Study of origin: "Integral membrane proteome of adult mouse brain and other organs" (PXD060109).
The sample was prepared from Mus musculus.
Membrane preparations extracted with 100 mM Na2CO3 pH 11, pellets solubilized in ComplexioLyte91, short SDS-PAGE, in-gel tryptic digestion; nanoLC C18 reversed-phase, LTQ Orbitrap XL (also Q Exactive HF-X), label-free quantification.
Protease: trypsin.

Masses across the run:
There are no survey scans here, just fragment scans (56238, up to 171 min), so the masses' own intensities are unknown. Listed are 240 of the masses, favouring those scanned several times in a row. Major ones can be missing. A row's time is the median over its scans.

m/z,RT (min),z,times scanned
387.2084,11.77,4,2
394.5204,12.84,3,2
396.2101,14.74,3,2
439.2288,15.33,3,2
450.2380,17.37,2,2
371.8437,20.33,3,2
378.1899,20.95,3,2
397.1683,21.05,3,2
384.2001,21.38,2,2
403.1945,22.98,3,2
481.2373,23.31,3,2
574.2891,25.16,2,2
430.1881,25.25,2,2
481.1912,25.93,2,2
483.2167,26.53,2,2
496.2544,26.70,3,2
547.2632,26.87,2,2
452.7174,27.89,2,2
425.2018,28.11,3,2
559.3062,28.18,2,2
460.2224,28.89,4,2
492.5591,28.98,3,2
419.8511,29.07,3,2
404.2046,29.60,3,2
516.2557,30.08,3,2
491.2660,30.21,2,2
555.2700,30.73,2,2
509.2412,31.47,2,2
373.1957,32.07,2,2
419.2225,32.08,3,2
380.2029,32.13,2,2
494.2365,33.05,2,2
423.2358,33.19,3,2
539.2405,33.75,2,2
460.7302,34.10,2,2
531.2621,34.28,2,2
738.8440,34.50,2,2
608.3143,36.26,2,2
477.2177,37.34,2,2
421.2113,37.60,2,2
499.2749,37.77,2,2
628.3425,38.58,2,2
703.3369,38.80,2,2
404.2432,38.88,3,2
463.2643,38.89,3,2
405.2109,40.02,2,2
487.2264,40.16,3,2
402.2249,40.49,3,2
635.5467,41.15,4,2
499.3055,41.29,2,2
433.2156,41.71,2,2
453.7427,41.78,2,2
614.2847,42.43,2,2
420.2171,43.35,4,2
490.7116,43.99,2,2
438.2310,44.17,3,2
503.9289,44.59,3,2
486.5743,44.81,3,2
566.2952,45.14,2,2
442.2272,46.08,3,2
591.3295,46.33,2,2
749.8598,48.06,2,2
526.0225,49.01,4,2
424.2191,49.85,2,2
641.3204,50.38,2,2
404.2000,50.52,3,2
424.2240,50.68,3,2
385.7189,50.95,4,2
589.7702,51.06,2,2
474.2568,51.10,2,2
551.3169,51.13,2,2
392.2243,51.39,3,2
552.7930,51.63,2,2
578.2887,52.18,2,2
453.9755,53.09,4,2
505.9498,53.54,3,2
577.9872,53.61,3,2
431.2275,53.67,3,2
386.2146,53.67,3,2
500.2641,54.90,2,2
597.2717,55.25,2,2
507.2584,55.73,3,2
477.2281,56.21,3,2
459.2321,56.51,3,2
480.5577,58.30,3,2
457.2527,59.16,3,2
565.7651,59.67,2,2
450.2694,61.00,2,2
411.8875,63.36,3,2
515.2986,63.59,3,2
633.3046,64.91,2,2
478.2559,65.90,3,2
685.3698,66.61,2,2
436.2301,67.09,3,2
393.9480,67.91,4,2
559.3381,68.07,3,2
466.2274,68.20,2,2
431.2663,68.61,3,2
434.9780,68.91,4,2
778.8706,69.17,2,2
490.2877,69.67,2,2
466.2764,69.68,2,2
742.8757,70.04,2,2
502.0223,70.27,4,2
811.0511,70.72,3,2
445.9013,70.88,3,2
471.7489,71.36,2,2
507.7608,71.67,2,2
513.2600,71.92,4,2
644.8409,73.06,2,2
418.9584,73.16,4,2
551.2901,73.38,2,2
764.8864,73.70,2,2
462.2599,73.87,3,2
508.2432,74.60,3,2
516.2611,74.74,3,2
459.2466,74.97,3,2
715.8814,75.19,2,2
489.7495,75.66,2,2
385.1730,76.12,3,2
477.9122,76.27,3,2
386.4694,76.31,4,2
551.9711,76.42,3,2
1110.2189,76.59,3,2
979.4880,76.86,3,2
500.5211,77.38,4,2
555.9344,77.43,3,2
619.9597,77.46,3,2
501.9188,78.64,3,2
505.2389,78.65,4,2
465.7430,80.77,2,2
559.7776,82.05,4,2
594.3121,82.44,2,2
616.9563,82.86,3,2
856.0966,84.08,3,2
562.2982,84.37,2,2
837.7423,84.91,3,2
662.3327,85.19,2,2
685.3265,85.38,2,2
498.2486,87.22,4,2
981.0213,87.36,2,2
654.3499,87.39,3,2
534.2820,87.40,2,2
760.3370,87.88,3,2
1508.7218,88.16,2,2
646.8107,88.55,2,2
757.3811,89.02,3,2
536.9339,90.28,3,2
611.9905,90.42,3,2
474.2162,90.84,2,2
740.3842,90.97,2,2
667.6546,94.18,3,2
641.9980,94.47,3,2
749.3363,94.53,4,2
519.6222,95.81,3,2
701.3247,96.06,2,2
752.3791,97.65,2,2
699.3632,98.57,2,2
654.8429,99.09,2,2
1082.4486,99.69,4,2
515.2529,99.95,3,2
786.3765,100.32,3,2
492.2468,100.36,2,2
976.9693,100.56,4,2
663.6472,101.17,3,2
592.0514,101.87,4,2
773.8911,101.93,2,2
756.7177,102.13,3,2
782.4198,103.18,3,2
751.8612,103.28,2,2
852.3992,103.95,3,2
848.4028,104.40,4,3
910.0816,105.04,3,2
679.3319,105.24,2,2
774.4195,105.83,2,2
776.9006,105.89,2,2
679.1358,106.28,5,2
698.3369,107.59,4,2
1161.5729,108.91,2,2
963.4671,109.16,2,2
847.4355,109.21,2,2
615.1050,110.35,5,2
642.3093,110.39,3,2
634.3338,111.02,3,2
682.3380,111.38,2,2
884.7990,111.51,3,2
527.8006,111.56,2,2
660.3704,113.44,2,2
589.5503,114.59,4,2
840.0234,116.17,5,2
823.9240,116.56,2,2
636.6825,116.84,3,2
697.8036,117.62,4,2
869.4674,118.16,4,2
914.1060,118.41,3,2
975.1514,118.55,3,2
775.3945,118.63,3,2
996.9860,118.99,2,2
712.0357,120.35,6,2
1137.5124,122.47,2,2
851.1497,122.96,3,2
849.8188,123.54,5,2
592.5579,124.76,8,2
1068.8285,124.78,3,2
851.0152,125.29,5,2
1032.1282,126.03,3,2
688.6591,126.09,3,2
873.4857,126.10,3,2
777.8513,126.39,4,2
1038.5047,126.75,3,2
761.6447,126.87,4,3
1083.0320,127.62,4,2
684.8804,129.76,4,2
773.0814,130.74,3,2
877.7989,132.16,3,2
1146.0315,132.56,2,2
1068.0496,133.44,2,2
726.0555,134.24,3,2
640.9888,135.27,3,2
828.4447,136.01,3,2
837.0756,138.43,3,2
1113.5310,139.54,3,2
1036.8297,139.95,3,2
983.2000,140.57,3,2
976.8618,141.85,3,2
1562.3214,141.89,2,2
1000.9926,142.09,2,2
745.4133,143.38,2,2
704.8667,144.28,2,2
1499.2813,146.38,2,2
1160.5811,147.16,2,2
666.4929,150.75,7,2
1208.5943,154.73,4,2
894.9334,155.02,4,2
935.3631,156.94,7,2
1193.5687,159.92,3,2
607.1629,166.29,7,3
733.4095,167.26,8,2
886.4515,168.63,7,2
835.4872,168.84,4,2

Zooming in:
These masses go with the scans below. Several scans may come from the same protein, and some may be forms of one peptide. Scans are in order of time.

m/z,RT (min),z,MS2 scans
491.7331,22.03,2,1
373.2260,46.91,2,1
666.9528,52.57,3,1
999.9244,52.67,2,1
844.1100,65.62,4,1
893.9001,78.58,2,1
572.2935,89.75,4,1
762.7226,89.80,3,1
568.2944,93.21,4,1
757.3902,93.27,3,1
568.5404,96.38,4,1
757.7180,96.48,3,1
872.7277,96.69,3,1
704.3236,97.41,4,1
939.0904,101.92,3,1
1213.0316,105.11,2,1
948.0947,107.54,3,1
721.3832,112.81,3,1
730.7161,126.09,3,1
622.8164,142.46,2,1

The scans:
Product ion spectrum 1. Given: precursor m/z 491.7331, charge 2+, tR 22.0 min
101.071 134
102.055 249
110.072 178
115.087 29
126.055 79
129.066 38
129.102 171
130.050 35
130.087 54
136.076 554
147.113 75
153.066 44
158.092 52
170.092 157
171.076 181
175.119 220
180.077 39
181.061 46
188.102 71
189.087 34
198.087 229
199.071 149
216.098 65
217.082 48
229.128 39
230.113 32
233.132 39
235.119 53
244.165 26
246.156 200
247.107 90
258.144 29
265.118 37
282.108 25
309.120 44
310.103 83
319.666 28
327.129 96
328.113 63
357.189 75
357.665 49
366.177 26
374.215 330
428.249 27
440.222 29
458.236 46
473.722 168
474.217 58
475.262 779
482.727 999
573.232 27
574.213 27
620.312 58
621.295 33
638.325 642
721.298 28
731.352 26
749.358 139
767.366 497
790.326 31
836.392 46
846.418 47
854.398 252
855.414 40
Best hit: QSEYTQAR
Match confidence: 99%
Other candidates: nothing close
Protein: Isoform 2 of Sarcalumenin (Srl, Q7TQ48-1)
Peaks accounted for: 101.071 a1 | 102.055 imm(E) | 136.076 imm(Y) | 158.092 y1-NH3 | 175.119 y1 | 188.102 a2 | 189.087 int. SE-CO | 198.087 b2-H2O | 199.071 b2-NH3 | 216.098 b2 | 217.082 int. SE | 229.128 y2-NH3 | 230.113 int. TQ | 246.156 y2 | 247.107 int. YT-H2O | 265.118 int. YT | 319.666 y5^2+ | 327.129 b3-H2O | 328.113 b3-NH3 | 357.189 y3-NH3 | 374.215 y3 | 458.236 y4-NH3 | 475.262 y4 | 482.727 prec-H2O^2+ | 620.312 y5-H2O | 621.295 y5-NH3 | 638.325 y5 | 749.358 y6-H2O | 767.366 y6 | 836.392 y7-H2O | 854.398 y7

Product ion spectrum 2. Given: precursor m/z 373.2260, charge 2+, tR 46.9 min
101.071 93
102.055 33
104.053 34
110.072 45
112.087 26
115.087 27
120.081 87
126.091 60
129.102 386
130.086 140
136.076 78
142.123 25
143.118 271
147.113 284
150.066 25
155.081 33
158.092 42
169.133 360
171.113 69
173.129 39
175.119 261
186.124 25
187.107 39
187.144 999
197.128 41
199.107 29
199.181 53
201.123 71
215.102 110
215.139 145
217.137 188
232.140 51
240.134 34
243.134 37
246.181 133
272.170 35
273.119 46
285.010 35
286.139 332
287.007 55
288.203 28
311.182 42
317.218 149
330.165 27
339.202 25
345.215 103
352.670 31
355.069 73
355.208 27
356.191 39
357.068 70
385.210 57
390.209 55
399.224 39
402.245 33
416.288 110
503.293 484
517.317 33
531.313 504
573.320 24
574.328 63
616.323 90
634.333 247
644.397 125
Best hit: TLDVAVK
Match confidence: 99%
Other candidates: nothing close
Protein: Extended synaptotagmin-2 (Esyt2, Q3TZZ7)
Peaks accounted for: 129.102 y1-H2O | 130.086 y1-NH3 | 147.113 y1 | 187.144 a2 | 197.128 b2-H2O | 215.139 b2 | 246.181 y2 | 286.139 int. DVA | 317.218 y3 | 330.165 b3 | 385.210 int. DVAV | 399.224 int. LDVA | 416.288 y4 | 531.313 y5 | 644.397 y6

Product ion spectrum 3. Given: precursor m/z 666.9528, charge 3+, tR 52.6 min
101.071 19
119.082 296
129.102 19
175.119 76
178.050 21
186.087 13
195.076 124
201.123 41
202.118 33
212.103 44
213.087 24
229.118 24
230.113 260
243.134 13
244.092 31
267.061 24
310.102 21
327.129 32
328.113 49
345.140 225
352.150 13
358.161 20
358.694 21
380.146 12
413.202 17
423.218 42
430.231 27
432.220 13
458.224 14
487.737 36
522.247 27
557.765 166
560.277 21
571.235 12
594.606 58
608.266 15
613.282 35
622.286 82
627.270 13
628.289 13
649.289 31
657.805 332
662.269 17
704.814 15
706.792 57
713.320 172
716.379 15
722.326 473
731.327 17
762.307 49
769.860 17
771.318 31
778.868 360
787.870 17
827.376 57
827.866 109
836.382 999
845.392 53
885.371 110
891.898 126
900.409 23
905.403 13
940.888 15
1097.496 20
Best hit: TQDIEAEAS[Phospho]EERQQER
Match confidence: 99%
Other candidates: nothing close
Protein: Isoform 2 of Sarcalumenin (Srl, Q7TQ48-1)
Peaks accounted for: 101.071 imm(Q) | 175.119 y1 | 201.123 int. DI-CO | 202.118 a2 | 212.103 b2-H2O | 213.087 b2-NH3 | 229.118 int. DI | 230.113 b2 | 243.134 int. IE | 244.092 int. QD | 327.129 b3-H2O | 328.113 b3-NH3 | 345.140 b3 | 358.161 int. DIE | 358.694 y5^2+ | 423.218 y6^2+ | 430.231 a4 | 432.220 y3 | 458.224 b4 | 487.737 y7^2+ | 522.247 y8-H3PO4^2+ | 557.765 y9-H3PO4^2+ | 560.277 y4 | 571.235 y8^2+ | 622.286 y10-H3PO4^2+ | 657.805 y11-H3PO4^2+ | 662.269 y10-H2O^2+ | 706.792 y11^2+ | 716.379 y5 | 722.326 y12-H3PO4^2+ | 762.307 y12-H2O^2+ | 771.318 y12^2+ | 778.868 y13-H3PO4^2+ | 836.382 y14-H3PO4^2+ | 885.371 y14^2+ | 900.409 y15-H3PO4^2+ | 940.888 y15-NH3^2+

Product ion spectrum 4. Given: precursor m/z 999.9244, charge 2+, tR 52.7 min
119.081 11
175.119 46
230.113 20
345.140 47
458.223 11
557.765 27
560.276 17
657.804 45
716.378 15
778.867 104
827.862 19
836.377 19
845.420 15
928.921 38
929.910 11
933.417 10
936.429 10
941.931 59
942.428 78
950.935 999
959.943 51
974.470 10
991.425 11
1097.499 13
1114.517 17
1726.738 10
The same neutral mass as scan 3, at another charge and at about the same time. Recurring here: scan 3's b2, b3, b4, y1, y4 and y5.
Best hit: TQDIEAEAS[Phospho]EERQQER
Match confidence: 95%
Other candidates: nothing close
Protein: Isoform 2 of Sarcalumenin (Srl, Q7TQ48-1)
Peaks accounted for: 175.119 y1 | 230.113 b2 | 345.140 b3 | 458.223 b4 | 557.765 y9-H3PO4^2+ | 560.276 y4 | 657.804 y11-H3PO4^2+ | 716.378 y5 | 778.867 y13-H3PO4^2+ | 827.862 y13^2+ | 836.377 y14-H3PO4^2+ | 845.420 y6 | 950.935 prec-H3PO4^2+ | 974.470 y7 | 1114.517 y9-H3PO4 | 1726.738 b15-H3PO4

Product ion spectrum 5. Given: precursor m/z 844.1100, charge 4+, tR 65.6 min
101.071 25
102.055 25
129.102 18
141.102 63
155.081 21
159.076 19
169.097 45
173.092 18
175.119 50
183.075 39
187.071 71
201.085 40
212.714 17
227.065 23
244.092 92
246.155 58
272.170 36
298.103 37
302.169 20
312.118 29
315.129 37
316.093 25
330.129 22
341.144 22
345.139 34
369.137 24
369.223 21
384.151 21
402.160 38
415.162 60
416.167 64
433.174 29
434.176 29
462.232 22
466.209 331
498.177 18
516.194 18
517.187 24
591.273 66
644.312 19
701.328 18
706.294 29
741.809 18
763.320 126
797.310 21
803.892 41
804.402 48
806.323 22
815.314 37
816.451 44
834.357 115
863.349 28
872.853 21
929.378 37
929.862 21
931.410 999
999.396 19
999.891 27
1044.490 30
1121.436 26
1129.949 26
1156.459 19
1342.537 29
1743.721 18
Best hit: EAEGEGNTGSDHQSTELDGTQDAIPAGDESEAR
Match confidence: 90%
Other candidates: nothing close
Protein: Isoform 2 of Sarcalumenin (Srl, Q7TQ48-1)
Peaks accounted for: 101.071 imm(Q) | 102.055 a1 | 141.102 int. PA-CO | 159.076 int. TG | 169.097 int. PA | 173.092 a2 | 175.119 y1 | 183.075 b2-H2O | 187.071 int. EG | 201.085 b2 | 244.092 int. QD | 246.155 y2 | 312.118 b3-H2O | 315.129 int. QDA | 330.129 b3 | 341.144 int. PAGD | 345.139 y6-NH3^2+ | 369.137 b4-H2O | 402.160 int. EGNT | 462.232 y4 | 466.209 y9^2+ | 498.177 b5-H2O | 516.194 b5 | 591.273 y5 | 706.294 y6 | 763.320 y7 | 815.314 b16^2+ | 834.357 y8 | 863.349 b17-NH3^2+ | 929.378 b18^2+ | 931.410 y9 | 999.396 b20-H2O^2+ | 999.891 b20-NH3^2+ | 1044.490 y10 | 1121.436 b22-NH3^2+ | 1129.949 b22^2+ | 1156.459 b23-H2O^2+

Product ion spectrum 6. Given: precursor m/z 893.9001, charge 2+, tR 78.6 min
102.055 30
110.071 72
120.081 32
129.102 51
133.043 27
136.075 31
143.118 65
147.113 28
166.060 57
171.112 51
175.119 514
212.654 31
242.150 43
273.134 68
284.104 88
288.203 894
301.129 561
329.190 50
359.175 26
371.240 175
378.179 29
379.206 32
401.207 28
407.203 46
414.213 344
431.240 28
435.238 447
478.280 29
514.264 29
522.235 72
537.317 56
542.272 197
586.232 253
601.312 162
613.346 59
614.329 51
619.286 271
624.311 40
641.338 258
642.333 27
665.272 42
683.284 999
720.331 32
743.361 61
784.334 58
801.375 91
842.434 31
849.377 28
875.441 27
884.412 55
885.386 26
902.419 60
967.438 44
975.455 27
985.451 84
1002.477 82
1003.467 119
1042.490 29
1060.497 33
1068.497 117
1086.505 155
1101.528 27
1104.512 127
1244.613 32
Best hit: YHIQVC[Carbamidomethyl]TTTPC[Trioxidation]M[Oxidation]LR
Match confidence: 80%
Other candidates: YHIQVC[Carbamidomethyl]TTTP[Oxidation]C[Trioxidation]MLR (10%)
Protein: NADH dehydrogenase [ubiquinone] flavoprotein 2, mitochondrial (Ndufv2, Q9D6J6)
Peaks accounted for under the best match: 110.071 imm(H) | 133.043 imm(C(cam)) | 136.075 imm(Y) | 175.119 y1 | 242.150 int. IQ | 273.134 a2 | 288.203 y2 | 301.129 b2 | 371.240 y3-CH4SO | 379.206 int. HIQ | 414.213 b3 | 435.238 y3 | 478.280 int. HIQV | 522.235 y4-CH4SO | 542.272 b4 | 586.232 y4 | 613.346 a5 | 619.286 y5-CH4SO | 624.311 b5-NH3 | 641.338 b5 | 683.284 y5 | 720.331 y6-CH4SO | 784.334 y6 | 801.375 b6 | 884.412 b7-H2O | 885.386 y7 | 902.419 b7 | 985.451 b8-H2O | 1003.467 b8 | 1086.505 b9-H2O | 1104.512 b9

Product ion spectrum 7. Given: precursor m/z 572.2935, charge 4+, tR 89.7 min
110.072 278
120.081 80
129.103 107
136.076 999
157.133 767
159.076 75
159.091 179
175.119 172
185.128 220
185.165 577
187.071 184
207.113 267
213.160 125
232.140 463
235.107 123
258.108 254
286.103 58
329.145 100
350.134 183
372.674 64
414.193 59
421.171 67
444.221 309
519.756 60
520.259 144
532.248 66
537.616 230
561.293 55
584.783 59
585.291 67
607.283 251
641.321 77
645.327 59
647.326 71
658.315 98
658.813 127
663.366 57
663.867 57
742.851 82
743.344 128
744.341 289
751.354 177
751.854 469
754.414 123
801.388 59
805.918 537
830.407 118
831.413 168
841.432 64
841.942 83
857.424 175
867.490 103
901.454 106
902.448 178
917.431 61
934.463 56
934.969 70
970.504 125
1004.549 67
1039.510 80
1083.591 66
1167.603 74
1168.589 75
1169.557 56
Best hit: ALYADAAP[Oxidation]GDKNLLLHYPDGR
Match confidence: 70%
Other candidates: nothing close
Protein: Isoform 2 of Sarcalumenin (Srl, Q7TQ48-1), if the peptide is right
Peaks accounted for: 110.072 imm(H) | 136.076 imm(Y) | 157.133 a2 | 159.076 int. AD-CO | 175.119 y1 | 185.128 b2 | 187.071 int. AD | 207.113 int. YA-CO | 232.140 y2 | 235.107 int. YA | 258.108 int. ADA | 286.103 int. P[Oxidation]GD | 329.145 int. ADAA | 350.134 int. YAD | 372.674 y6^2+ | 421.171 int. YADA | 444.221 y4 | 537.616 y14^3+ | 561.293 y15^3+ | 607.283 y5 | 641.321 int. P[Oxidation]GDKNL | 658.315 b7-H2O | 663.366 y11^2+ | 663.867 y11^2+ 13C | 744.341 y6 | 805.918 y14^2+ | 841.432 y15^2+ | 857.424 y7 | 934.463 y17^2+ | 934.969 y17^2+ 13C | 970.504 y8 | 1083.591 y9

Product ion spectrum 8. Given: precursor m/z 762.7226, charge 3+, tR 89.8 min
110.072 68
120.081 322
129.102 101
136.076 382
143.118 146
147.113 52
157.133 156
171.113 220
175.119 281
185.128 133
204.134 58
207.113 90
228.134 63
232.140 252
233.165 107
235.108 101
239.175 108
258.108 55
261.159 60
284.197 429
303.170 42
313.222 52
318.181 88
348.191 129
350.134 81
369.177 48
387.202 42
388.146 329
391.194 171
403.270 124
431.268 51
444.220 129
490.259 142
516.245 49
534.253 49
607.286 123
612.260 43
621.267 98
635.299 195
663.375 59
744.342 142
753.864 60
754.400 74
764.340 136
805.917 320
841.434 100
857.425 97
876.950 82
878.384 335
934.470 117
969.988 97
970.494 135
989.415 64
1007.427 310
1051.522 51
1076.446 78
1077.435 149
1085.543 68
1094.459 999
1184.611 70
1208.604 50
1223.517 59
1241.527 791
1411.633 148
Best hit: ALYADAAP[Oxidation]GDKNLLLHYPDGR
Match confidence: 70%
Other candidates: nothing close
Protein: Isoform 2 of Sarcalumenin (Srl, Q7TQ48-1), if the peptide is right
Peaks accounted for: 110.072 imm(H) | 136.076 imm(Y) | 157.133 a2 | 175.119 y1 | 185.128 b2 | 232.140 y2 | 258.108 int. ADA | 348.191 b3 | 350.134 int. YAD | 444.220 y4 | 516.245 b5-H2O | 534.253 b5 | 607.286 y5 | 663.375 y11^2+ | 744.342 y6 | 805.917 y14^2+ | 841.434 y15^2+ | 857.425 y7 | 876.950 y16^2+ | 934.470 y17^2+ | 969.988 y18^2+ | 970.494 y18^2+ 13C | 1051.522 y19^2+

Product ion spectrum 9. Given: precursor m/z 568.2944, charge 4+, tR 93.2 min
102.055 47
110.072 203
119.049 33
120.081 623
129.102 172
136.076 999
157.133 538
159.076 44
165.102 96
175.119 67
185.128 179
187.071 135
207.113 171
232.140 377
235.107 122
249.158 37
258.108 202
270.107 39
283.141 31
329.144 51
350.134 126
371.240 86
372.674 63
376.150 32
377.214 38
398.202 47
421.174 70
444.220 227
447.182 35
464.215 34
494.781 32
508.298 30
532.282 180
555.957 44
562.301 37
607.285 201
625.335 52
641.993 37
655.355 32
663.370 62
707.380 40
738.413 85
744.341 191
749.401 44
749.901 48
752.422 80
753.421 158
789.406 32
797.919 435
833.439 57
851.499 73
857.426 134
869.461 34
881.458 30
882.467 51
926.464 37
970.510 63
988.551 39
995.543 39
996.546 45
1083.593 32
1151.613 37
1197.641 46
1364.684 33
Best hit: ALYADAAPGDKNLLLHYPDGR
Match confidence: 99%
Other candidates: nothing close
Protein: Isoform 2 of Sarcalumenin (Srl, Q7TQ48-1)
Peaks accounted for: 110.072 imm(H) | 136.076 imm(Y) | 157.133 a2 | 159.076 int. AD-CO | 175.119 y1 | 185.128 b2 | 187.071 int. AD | 207.113 int. YA-CO | 232.140 y2 | 235.107 int. YA | 258.108 int. ADA | 270.107 int. PGD | 329.144 int. ADAA | 350.134 int. YAD | 372.674 y6^2+ | 376.150 int. YPD | 398.202 int. PGDK | 421.174 int. YADA | 444.220 y4 | 532.282 y14^3+ | 555.957 y15^3+ | 607.285 y5 | 663.370 y11^2+ | 744.341 y6 | 789.406 y14-NH3^2+ | 797.919 y14^2+ | 833.439 y15^2+ | 857.426 y7 | 926.464 y17^2+ | 970.510 y8 | 1083.593 y9 | 1197.641 y10
Another precursor seems to contribute: KTYAEILEPFHPVR (3+, m/z 567.31): 371.240 y3 | 508.298 y4 | 752.422 y6 | 881.458 y7

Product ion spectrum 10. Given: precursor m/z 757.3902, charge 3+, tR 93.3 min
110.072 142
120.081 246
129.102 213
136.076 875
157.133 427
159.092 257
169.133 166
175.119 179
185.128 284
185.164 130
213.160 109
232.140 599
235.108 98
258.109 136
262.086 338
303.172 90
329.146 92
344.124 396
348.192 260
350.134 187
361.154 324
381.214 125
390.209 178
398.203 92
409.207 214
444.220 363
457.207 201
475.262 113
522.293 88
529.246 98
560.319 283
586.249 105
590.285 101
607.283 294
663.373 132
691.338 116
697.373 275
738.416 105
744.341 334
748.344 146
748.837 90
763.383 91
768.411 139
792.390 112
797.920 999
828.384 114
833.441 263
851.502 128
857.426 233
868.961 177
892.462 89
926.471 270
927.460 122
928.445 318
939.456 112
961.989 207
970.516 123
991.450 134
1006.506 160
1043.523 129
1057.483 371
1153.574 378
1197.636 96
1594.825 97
The same neutral mass as scan 9, at another charge and at about the same time. Recurring here: that scan's y6, y7, y8, y10, y11^2+, y14^2+, y15^2+ and y17^2+.
Best hit: ALYADAAPGDKNLLLHYPDGR
Match confidence: 99%
Other candidates: nothing close
Protein: Isoform 2 of Sarcalumenin (Srl, Q7TQ48-1)
Peaks accounted for: 110.072 imm(H) | 136.076 imm(Y) | 157.133 a2 | 175.119 y1 | 185.128 b2 | 232.140 y2 | 235.108 int. YA | 258.109 int. ADA | 329.146 int. ADAA | 348.192 b3 | 350.134 int. YAD | 398.203 int. PGDK | 444.220 y4 | 607.283 y5 | 663.373 y11^2+ | 744.341 y6 | 797.920 y14^2+ | 833.441 y15^2+ | 857.426 y7 | 868.961 y16^2+ | 926.471 y17^2+ | 961.989 y18^2+ | 970.516 y8 | 1043.523 y19^2+ | 1197.636 y10 | 1594.825 y14

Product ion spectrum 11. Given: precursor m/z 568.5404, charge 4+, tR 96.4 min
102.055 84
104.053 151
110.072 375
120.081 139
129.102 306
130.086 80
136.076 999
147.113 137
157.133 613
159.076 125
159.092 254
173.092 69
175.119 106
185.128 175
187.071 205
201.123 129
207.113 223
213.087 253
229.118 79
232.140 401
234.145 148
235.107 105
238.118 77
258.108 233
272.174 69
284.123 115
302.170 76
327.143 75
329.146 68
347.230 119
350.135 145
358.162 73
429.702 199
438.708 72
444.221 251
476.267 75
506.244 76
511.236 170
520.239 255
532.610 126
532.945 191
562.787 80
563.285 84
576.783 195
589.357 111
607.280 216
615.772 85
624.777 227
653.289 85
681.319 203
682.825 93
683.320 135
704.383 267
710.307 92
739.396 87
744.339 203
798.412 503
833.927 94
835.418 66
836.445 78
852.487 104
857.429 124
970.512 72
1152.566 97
Compared with scan 10, the neutral mass is about 0.98 Da heavier. Shared peaks include that scan's b2, y1, y2, y4, y5, y6, y7 and y8. Moved by the same mass, divided by the ion's charge: that scan's y14^2+ to 798.412, y15^2+ to 833.927.
Best hit: ALYADAAPGDKN[Deamidated]LLLHYPDGR
Match confidence: 90%
Other candidates: nothing close
Protein: Isoform 2 of Sarcalumenin (Srl, Q7TQ48-1)
Peaks accounted for: 110.072 imm(H) | 136.076 imm(Y) | 157.133 a2 | 175.119 y1 | 185.128 b2 | 232.140 y2 | 258.108 int. ADA | 329.146 int. ADAA | 350.135 int. YAD | 444.221 y4 | 532.610 y14^3+ | 532.945 y14^3+ 13C | 607.280 y5 | 744.339 y6 | 798.412 y14^2+ | 833.927 y15^2+ | 857.429 y7 | 970.512 y8

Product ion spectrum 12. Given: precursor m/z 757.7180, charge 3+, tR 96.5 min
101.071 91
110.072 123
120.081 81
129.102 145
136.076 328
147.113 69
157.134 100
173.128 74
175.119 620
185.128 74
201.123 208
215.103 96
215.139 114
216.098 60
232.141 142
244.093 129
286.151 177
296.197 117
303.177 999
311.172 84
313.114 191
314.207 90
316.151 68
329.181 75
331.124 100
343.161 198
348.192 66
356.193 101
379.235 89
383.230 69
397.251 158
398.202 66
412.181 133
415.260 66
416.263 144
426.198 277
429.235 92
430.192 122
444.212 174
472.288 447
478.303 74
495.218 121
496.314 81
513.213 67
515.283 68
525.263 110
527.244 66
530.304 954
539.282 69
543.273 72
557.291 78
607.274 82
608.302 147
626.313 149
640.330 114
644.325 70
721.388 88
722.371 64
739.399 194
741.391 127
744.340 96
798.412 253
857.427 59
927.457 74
Same neutral mass as scan 11, at another charge and at about the same time. The peaks in common include scan 11's b2, y1, y2, y6, y7 and y14^2+.
Best hit: ALYADAAPGDKN[Deamidated]LLLHYPDGR
Match confidence: 90%
Other candidates: nothing close
Protein: Isoform 2 of Sarcalumenin (Srl, Q7TQ48-1)
Peaks accounted for: 110.072 imm(H) | 136.076 imm(Y) | 157.134 a2 | 175.119 y1 | 185.128 b2 | 232.141 y2 | 348.192 b3 | 398.202 int. PGDK | 626.313 int. PGDKN[Deamidated]L | 744.340 y6 | 798.412 y14^2+ | 857.427 y7

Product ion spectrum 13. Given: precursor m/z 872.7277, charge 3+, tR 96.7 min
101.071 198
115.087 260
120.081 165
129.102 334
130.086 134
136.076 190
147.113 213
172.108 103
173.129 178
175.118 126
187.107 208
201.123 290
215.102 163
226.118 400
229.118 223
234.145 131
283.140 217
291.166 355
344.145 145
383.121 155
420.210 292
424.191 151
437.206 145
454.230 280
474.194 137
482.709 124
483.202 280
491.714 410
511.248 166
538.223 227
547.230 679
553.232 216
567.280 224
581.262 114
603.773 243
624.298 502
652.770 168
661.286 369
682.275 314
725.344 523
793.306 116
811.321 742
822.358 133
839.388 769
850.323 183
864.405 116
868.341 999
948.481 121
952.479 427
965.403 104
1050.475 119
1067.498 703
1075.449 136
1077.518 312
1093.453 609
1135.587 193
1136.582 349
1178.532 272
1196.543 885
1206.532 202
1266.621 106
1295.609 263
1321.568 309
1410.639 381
Best hit: GATGHEEEGPQLDVEDLNTGFEGSK
Match confidence: 99%
Other candidates: nothing close
Protein: Isoform 2 of Sarcalumenin (Srl, Q7TQ48-1)
Peaks accounted for: 101.071 a2 | 120.081 imm(F) | 129.102 y1-H2O | 130.086 y1-NH3 | 147.113 y1 | 187.107 int. DV-CO | 201.123 int. LD-CO | 215.102 int. DV | 226.118 int. PQ | 229.118 int. LD | 234.145 y2 | 283.140 int. GPQ | 291.166 y3 | 344.145 int. DVE | 420.210 y4 | 424.191 b5 | 454.230 int. PQLD | 474.194 b10-H2O^2+ | 483.202 b10^2+ | 538.223 b11-H2O^2+ | 547.230 b11^2+ | 553.232 b6 | 567.280 y5 | 603.773 b12^2+ | 624.298 y6 | 652.770 b13-NH3^2+ | 661.286 b13^2+ | 682.275 b7 | 725.344 y7 | 793.306 b8-H2O | 811.321 b8 | 822.358 y8-NH3 | 839.388 y8 | 850.323 b9-H2O | 868.341 b9 | 952.479 y9 | 965.403 b10 | 1050.475 y10-NH3 | 1067.498 y10 | 1075.449 b11-H2O | 1093.453 b11 | 1178.532 y11-H2O | 1196.543 y11 | 1206.532 b12 | 1295.609 y12 | 1321.568 b13 | 1410.639 y13

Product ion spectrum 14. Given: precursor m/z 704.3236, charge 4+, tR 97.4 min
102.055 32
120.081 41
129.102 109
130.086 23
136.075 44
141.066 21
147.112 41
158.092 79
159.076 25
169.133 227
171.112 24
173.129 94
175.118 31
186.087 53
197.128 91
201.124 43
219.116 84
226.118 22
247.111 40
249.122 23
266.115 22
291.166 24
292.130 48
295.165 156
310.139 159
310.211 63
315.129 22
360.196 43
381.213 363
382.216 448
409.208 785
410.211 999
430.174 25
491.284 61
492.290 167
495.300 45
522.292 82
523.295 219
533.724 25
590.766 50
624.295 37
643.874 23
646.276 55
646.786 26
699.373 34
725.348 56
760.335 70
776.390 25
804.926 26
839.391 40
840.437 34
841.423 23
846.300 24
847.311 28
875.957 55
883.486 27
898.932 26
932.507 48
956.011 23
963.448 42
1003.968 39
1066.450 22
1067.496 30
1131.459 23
Compared with scan 13, this peptide measures about 198.10 Da heavier. Shared peaks include scan 13's y1, y3, y6, y7, y8 and y10. Moved by the same mass, divided by the ion's charge: scan 13's b9 to 1066.450 (b11 here), b11^2+ to 646.276 (b13^2+ here), b13^2+ to 760.335 (b15^2+ here).
Best hit: TPGATGHEEEGPQLDVEDLNTGFEGSK
Match confidence: 90%
Other candidates: nothing close
Protein: Isoform 2 of Sarcalumenin (Srl, Q7TQ48-1)
Peaks accounted for: 102.055 imm(E) | 120.081 imm(F) | 129.102 y1-H2O | 130.086 y1-NH3 | 147.112 y1 | 171.112 a2 | 226.118 int. PGA | 291.166 y3 | 410.211 b5-H2O | 533.724 b11^2+ | 624.295 y6 | 646.276 b13^2+ | 725.348 y7 | 760.335 b15^2+ | 839.391 y8 | 1066.450 b11 | 1067.496 y10

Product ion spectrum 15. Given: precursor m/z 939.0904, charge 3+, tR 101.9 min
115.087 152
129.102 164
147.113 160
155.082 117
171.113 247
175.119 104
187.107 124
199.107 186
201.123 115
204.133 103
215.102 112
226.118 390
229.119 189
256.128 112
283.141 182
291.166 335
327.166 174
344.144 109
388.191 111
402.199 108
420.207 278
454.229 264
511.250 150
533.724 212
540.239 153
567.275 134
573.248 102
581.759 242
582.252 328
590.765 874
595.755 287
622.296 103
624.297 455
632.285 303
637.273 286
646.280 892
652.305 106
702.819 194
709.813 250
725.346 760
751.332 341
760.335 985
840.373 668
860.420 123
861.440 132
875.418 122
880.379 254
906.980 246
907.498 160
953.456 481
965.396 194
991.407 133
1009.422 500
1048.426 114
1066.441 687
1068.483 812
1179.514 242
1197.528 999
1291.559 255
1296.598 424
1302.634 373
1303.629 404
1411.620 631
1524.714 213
Against scan 14, the neutral mass is about 0.98 Da heavier. Shared peaks include that scan's b11, b11^2+, b13^2+, b15^2+, y1, y3, y6 and y7. Moved by the same mass: scan 14's y8 to 840.373, y10 to 1068.483.
Best hit: TPGATGHEEEGPQLDVEDLN[Deamidated]TGFEGSK
Match confidence: 99%
Other candidates: nothing close
Protein: Isoform 2 of Sarcalumenin (Srl, Q7TQ48-1)
Peaks accounted for: 129.102 y1-H2O | 147.113 y1 | 155.082 int. PG | 171.113 a2 | 187.107 int. DV-CO | 199.107 b2 | 201.123 int. LD-CO | 215.102 int. DV | 226.118 int. PQ | 229.119 int. LD | 256.128 b3 | 283.141 int. GPQ | 291.166 y3 | 327.166 b4 | 344.144 int. DVE | 402.199 y4-H2O | 420.207 y4 | 454.229 int. PQLD | 533.724 b11^2+ | 567.275 y5 | 573.248 b12-H2O^2+ | 582.252 b12^2+ | 622.296 b7 | 624.297 y6 | 637.273 b13-H2O^2+ | 646.280 b13^2+ | 702.819 b14^2+ | 725.346 y7 | 751.332 b8 | 760.335 b15^2+ | 840.373 y8 | 875.418 y16^2+ | 880.379 b9 | 953.456 y9 | 991.407 b10-H2O | 1009.422 b10 | 1048.426 b11-H2O | 1066.441 b11 | 1068.483 y10 | 1179.514 y11-H2O | 1197.528 y11 | 1291.559 b13 | 1296.598 y12 | 1411.620 y13 | 1524.714 y14

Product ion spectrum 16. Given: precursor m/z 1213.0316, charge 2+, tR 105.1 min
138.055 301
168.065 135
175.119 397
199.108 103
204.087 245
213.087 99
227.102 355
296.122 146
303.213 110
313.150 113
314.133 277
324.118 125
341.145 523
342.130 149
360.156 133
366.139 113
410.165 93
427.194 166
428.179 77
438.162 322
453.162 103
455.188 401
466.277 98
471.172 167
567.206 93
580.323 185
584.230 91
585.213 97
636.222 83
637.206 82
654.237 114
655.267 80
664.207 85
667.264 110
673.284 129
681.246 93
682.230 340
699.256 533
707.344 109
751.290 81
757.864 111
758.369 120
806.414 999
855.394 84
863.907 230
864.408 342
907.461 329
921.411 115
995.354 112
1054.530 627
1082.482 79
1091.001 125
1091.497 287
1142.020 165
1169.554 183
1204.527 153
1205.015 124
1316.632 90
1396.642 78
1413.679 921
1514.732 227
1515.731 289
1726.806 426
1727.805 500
Best hit: [Formyl]-DTPENNPDTPFDFTPENYKR
Match confidence: 80%
Other candidates: DT[Formyl]PENNPDTPFDFTPENYKR (10%)
Protein: NADH dehydrogenase [ubiquinone] flavoprotein 2, mitochondrial (Ndufv2, Q9D6J6)
Peaks accounted for under the best match: 175.119 y1 | 199.108 int. TP | 213.087 int. PD | 227.102 int. PE | 303.213 y2 | 314.133 a3 | 324.118 b3-H2O | 341.145 int. PEN | 342.130 b3 | 360.156 int. PFD | 428.179 int. NPDT | 453.162 b4-H2O | 455.188 int. PENN | 466.277 y3 | 471.172 b4 | 567.206 b5-H2O | 580.323 y4 | 585.213 b5 | 667.264 int. PENNPD | 673.284 int. PDTPFD | 681.246 b6-H2O | 682.230 b6-NH3 | 699.256 b6 | 707.344 y11^2+ | 757.864 y12^2+ | 758.369 y12^2+ 13C | 806.414 y6 | 855.394 y14-NH3^2+ | 863.907 y14^2+ | 864.408 y14^2+ 13C | 907.461 y7 | 995.354 b9-NH3 | 1054.530 y8 | 1082.482 y18-NH3^2+ | 1091.001 y18^2+ | 1091.497 y18^2+ 13C | 1169.554 y9 | 1204.527 prec-NH3^2+ | 1316.632 y10 | 1396.642 y11-NH3 | 1413.679 y11 | 1514.732 y12 | 1515.731 y12 13C | 1726.806 y14 | 1727.805 y14 13C

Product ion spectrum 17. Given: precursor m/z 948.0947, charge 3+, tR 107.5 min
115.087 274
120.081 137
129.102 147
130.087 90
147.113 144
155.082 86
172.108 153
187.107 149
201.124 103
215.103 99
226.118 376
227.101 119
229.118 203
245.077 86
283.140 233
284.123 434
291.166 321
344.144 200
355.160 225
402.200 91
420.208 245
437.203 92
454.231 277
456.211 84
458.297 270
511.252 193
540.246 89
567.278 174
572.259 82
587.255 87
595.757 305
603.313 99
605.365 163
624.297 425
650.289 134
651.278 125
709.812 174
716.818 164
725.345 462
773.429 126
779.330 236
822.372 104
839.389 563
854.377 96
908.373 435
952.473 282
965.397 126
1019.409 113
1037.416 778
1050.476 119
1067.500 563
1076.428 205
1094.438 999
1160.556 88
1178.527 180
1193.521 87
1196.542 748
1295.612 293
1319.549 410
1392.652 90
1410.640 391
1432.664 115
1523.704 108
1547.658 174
Against scan 14, the neutral mass is about 28.00 Da heavier. The peaks in common include that scan's y1, y3, y6, y7, y8 and y10. Moved by the same mass: scan 14's b11 to 1094.438.
Best hit: [Formyl]-TPGATGHEEEGPQLDVEDLNTGFEGSK
Match confidence: 85%
Other candidates: nothing close
Protein: Isoform 2 of Sarcalumenin (Srl, Q7TQ48-1)
Peaks accounted for: 120.081 imm(F) | 129.102 y1-H2O | 130.087 y1-NH3 | 147.113 y1 | 155.082 int. PG | 187.107 int. DV-CO | 201.124 int. LD-CO | 215.103 int. DV | 226.118 int. PQ | 227.101 b2 | 229.118 int. LD | 245.077 int. ED | 283.140 int. GPQ | 284.123 b3 | 291.166 y3 | 344.144 int. DVE | 355.160 b4 | 402.200 y4-H2O | 420.208 y4 | 454.231 int. PQLD | 456.211 b5 | 567.278 y5 | 624.297 y6 | 650.289 b7 | 651.278 b13-H2O^2+ | 716.818 b14^2+ | 725.345 y7 | 779.330 b8 | 839.389 y8 | 908.373 b9 | 952.473 y9 | 1019.409 b10-H2O | 1037.416 b10 | 1050.476 y10-NH3 | 1067.500 y10 | 1076.428 b11-H2O | 1094.438 b11 | 1178.527 y11-H2O | 1196.542 y11 | 1295.612 y12 | 1319.549 b13 | 1410.640 y13 | 1547.658 b15

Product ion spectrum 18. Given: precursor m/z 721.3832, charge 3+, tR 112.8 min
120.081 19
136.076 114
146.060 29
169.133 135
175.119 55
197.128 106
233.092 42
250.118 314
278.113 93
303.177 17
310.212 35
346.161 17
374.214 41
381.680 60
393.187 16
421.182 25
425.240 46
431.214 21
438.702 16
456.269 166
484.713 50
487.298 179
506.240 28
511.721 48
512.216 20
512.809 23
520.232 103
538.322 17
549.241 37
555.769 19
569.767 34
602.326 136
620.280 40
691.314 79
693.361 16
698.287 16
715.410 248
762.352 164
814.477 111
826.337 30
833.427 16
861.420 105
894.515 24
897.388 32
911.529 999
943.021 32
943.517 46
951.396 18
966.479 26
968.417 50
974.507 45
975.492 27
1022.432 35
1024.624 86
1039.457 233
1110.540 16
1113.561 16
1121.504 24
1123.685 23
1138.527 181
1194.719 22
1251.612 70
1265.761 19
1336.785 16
Best hit: NYPEGHQAAAVLPVLDLAQR
Match confidence: 99%
Other candidates: nothing close
Protein: NADH dehydrogenase [ubiquinone] flavoprotein 2, mitochondrial (Ndufv2, Q9D6J6)
Peaks accounted for: 136.076 imm(Y) | 169.133 int. PV-CO | 175.119 y1 | 197.128 int. PV | 250.118 a2 | 278.113 b2 | 303.177 y2 | 310.212 int. VLP | 374.214 y3 | 421.182 int. PEGH | 425.240 int. PVLD | 456.269 y8^2+ | 484.713 b9^2+ | 487.298 y4 | 511.721 b10-NH3^2+ | 512.809 y9^2+ | 520.232 b10^2+ | 538.322 int. PVLDL | 549.241 int. PEGHQ | 569.767 b11^2+ | 602.326 y5 | 620.280 int. PEGHQA | 698.287 b6 | 715.410 y6 | 814.477 y7 | 897.388 b8 | 911.529 y8 | 943.021 y18^2+ | 943.517 y18^2+ 13C | 951.396 b9-NH3 | 968.417 b9 | 1022.432 b10-NH3 | 1024.624 y9 | 1039.457 b10 | 1121.504 b11-NH3 | 1123.685 y10 | 1138.527 b11 | 1194.719 y11 | 1251.612 b12 | 1265.761 y12 | 1336.785 y13

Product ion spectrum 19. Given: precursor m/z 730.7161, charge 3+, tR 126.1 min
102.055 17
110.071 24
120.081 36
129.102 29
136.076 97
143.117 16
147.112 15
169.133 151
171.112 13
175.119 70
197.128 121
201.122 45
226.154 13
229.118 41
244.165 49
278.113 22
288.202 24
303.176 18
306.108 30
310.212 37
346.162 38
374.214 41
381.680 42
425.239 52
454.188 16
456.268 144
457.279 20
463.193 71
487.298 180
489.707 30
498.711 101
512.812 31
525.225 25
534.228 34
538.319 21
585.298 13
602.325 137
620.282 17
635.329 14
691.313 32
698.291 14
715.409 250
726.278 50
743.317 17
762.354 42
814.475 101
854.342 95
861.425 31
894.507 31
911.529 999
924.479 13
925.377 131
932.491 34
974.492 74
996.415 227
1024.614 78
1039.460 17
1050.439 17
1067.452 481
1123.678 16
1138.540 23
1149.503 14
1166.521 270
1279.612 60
Compared with scan 18, this peptide measures about 28.00 Da heavier. The peaks in common include that scan's y5, y6, y7, y8, y8^2+, y9, y9^2+ and y10. Moved by the same mass, divided by the ion's charge: that scan's b2 to 306.108, b6 to 726.278, b8 to 925.377, b9 to 996.415, b9^2+ to 498.711.
Best hit: [Formyl]-NYPEGHQAAAVLPVLDLAQR
Match confidence: 75%
Other candidates: nothing close
Protein: NADH dehydrogenase [ubiquinone] flavoprotein 2, mitochondrial (Ndufv2, Q9D6J6), if the peptide is right
Peaks accounted for: 102.055 imm(E) | 110.071 imm(H) | 136.076 imm(Y) | 143.117 int. AV-CO | 169.133 int. PV-CO | 171.112 int. AV | 175.119 y1 | 197.128 int. PV | 201.122 int. LD-CO | 229.118 int. LD | 278.113 a2 | 303.176 y2 | 306.108 b2 | 310.212 int. VLP | 374.214 y3 | 425.239 int. PVLD | 454.188 b8-H2O^2+ | 456.268 y8^2+ | 463.193 b8^2+ | 487.298 y4 | 489.707 b9-H2O^2+ | 498.711 b9^2+ | 512.812 y9^2+ | 525.225 b10-H2O^2+ | 534.228 b10^2+ | 538.319 int. PVLDL | 585.298 y5-NH3 | 602.325 y5 | 698.291 a6 | 715.409 y6 | 726.278 b6 | 814.475 y7 | 854.342 b7 | 911.529 y8 | 925.377 b8 | 996.415 b9 | 1024.614 y9 | 1039.460 a10 | 1067.452 b10 | 1123.678 y10 | 1149.503 b11-NH3 | 1166.521 b11 | 1279.612 b12

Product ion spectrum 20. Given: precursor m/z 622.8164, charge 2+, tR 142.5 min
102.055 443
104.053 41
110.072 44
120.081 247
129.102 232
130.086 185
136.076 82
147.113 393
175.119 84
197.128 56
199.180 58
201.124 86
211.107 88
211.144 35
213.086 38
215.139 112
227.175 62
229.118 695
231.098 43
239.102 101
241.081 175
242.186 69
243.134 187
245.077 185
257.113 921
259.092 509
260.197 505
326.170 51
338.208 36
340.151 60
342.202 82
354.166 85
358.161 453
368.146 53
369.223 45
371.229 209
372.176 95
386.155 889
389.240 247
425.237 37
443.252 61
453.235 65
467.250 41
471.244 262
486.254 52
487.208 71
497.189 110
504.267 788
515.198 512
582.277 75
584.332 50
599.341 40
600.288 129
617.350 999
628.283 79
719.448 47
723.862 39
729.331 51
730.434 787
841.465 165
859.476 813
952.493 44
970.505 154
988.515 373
Best hit: [Formyl]-DIEEIIDELK
Match confidence: 85%
Other candidates: nothing close
Protein: NADH dehydrogenase [ubiquinone] flavoprotein 2, mitochondrial (Ndufv2, Q9D6J6)
Peaks accounted for: 102.055 imm(E) | 129.102 y1-H2O | 130.086 y1-NH3 | 147.113 y1 | 199.180 int. II-CO | 215.139 int. IE-CO | 227.175 int. II | 229.118 a2 | 231.098 int. EE-CO | 239.102 b2-H2O | 241.081 int. EE-H2O | 242.186 y2-H2O | 243.134 int. IE | 245.077 int. DE | 257.113 b2 | 259.092 int. EE | 260.197 y2 | 342.202 int. IID | 354.166 int. IEE-H2O | 358.161 a3 | 368.146 b3-H2O | 371.229 y3-H2O | 372.176 int. IEE | 386.155 b3 | 389.240 y3 | 471.244 int. EIID | 486.254 y4-H2O | 497.189 b4-H2O | 504.267 y4 | 515.198 b4 | 599.341 y5-H2O | 600.288 a5 | 617.350 y5 | 628.283 b5 | 730.434 y6 | 841.465 y7-H2O | 859.476 y7 | 970.505 y8-H2O | 988.515 y8

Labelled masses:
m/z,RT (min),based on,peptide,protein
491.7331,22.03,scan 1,QSEYTQAR,Srl
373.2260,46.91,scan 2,TLDVAVK,Esyt2
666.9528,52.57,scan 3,TQDIEAEAS[Phospho]EERQQER,Srl
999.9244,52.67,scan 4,TQDIEAEAS[Phospho]EERQQER,Srl
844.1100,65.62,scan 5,EAEGEGNTGSDHQSTELDGTQDAIPAGDESEAR,Srl
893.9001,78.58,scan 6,YHIQVC[Carbamidomethyl]TTTPC[Trioxidation]M[Oxidation]LR (site uncertain),Ndufv2
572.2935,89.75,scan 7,ALYADAAP[Oxidation]GDKNLLLHYPDGR (uncertain),"Srl, if the peptide is right"
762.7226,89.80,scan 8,ALYADAAP[Oxidation]GDKNLLLHYPDGR (uncertain),"Srl, if the peptide is right"
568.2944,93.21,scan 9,ALYADAAPGDKNLLLHYPDGR,Srl
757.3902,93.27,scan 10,ALYADAAPGDKNLLLHYPDGR,Srl
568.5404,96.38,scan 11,ALYADAAPGDKN[Deamidated]LLLHYPDGR,Srl
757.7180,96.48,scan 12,ALYADAAPGDKN[Deamidated]LLLHYPDGR,Srl
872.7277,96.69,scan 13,GATGHEEEGPQLDVEDLNTGFEGSK,Srl
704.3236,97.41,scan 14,TPGATGHEEEGPQLDVEDLNTGFEGSK,Srl
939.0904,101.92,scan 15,TPGATGHEEEGPQLDVEDLN[Deamidated]TGFEGSK,Srl
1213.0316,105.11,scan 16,[Formyl]-DTPENNPDTPFDFTPENYKR (site uncertain),Ndufv2
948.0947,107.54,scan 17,[Formyl]-TPGATGHEEEGPQLDVEDLNTGFEGSK,Srl
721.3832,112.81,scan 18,NYPEGHQAAAVLPVLDLAQR,Ndufv2
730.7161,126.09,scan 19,[Formyl]-NYPEGHQAAAVLPVLDLAQR (uncertain),"Ndufv2, if the peptide is right"
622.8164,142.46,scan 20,[Formyl]-DIEEIIDELK,Ndufv2

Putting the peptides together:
- Scans 1, 3, 4, 5, 9, 10, 11, 12, 13, 14, 15 and 17: 6 peptides of Isoform 2 of Sarcalumenin (Srl, Q7TQ48-1). These scans cover residues 54-74, 215-247, 329-336 and 407-449 of its 910 residues. Scans 7 and 8 may belong here too.
- Scans 6, 16, 18 and 20: 4 peptides of NADH dehydrogenase [ubiquinone] flavoprotein 2, mitochondrial (Ndufv2, Q9D6J6). These scans cover residues 42-61, 68-87, 129-142 and 199-208 of its 248 residues. Scan 19 may belong here too.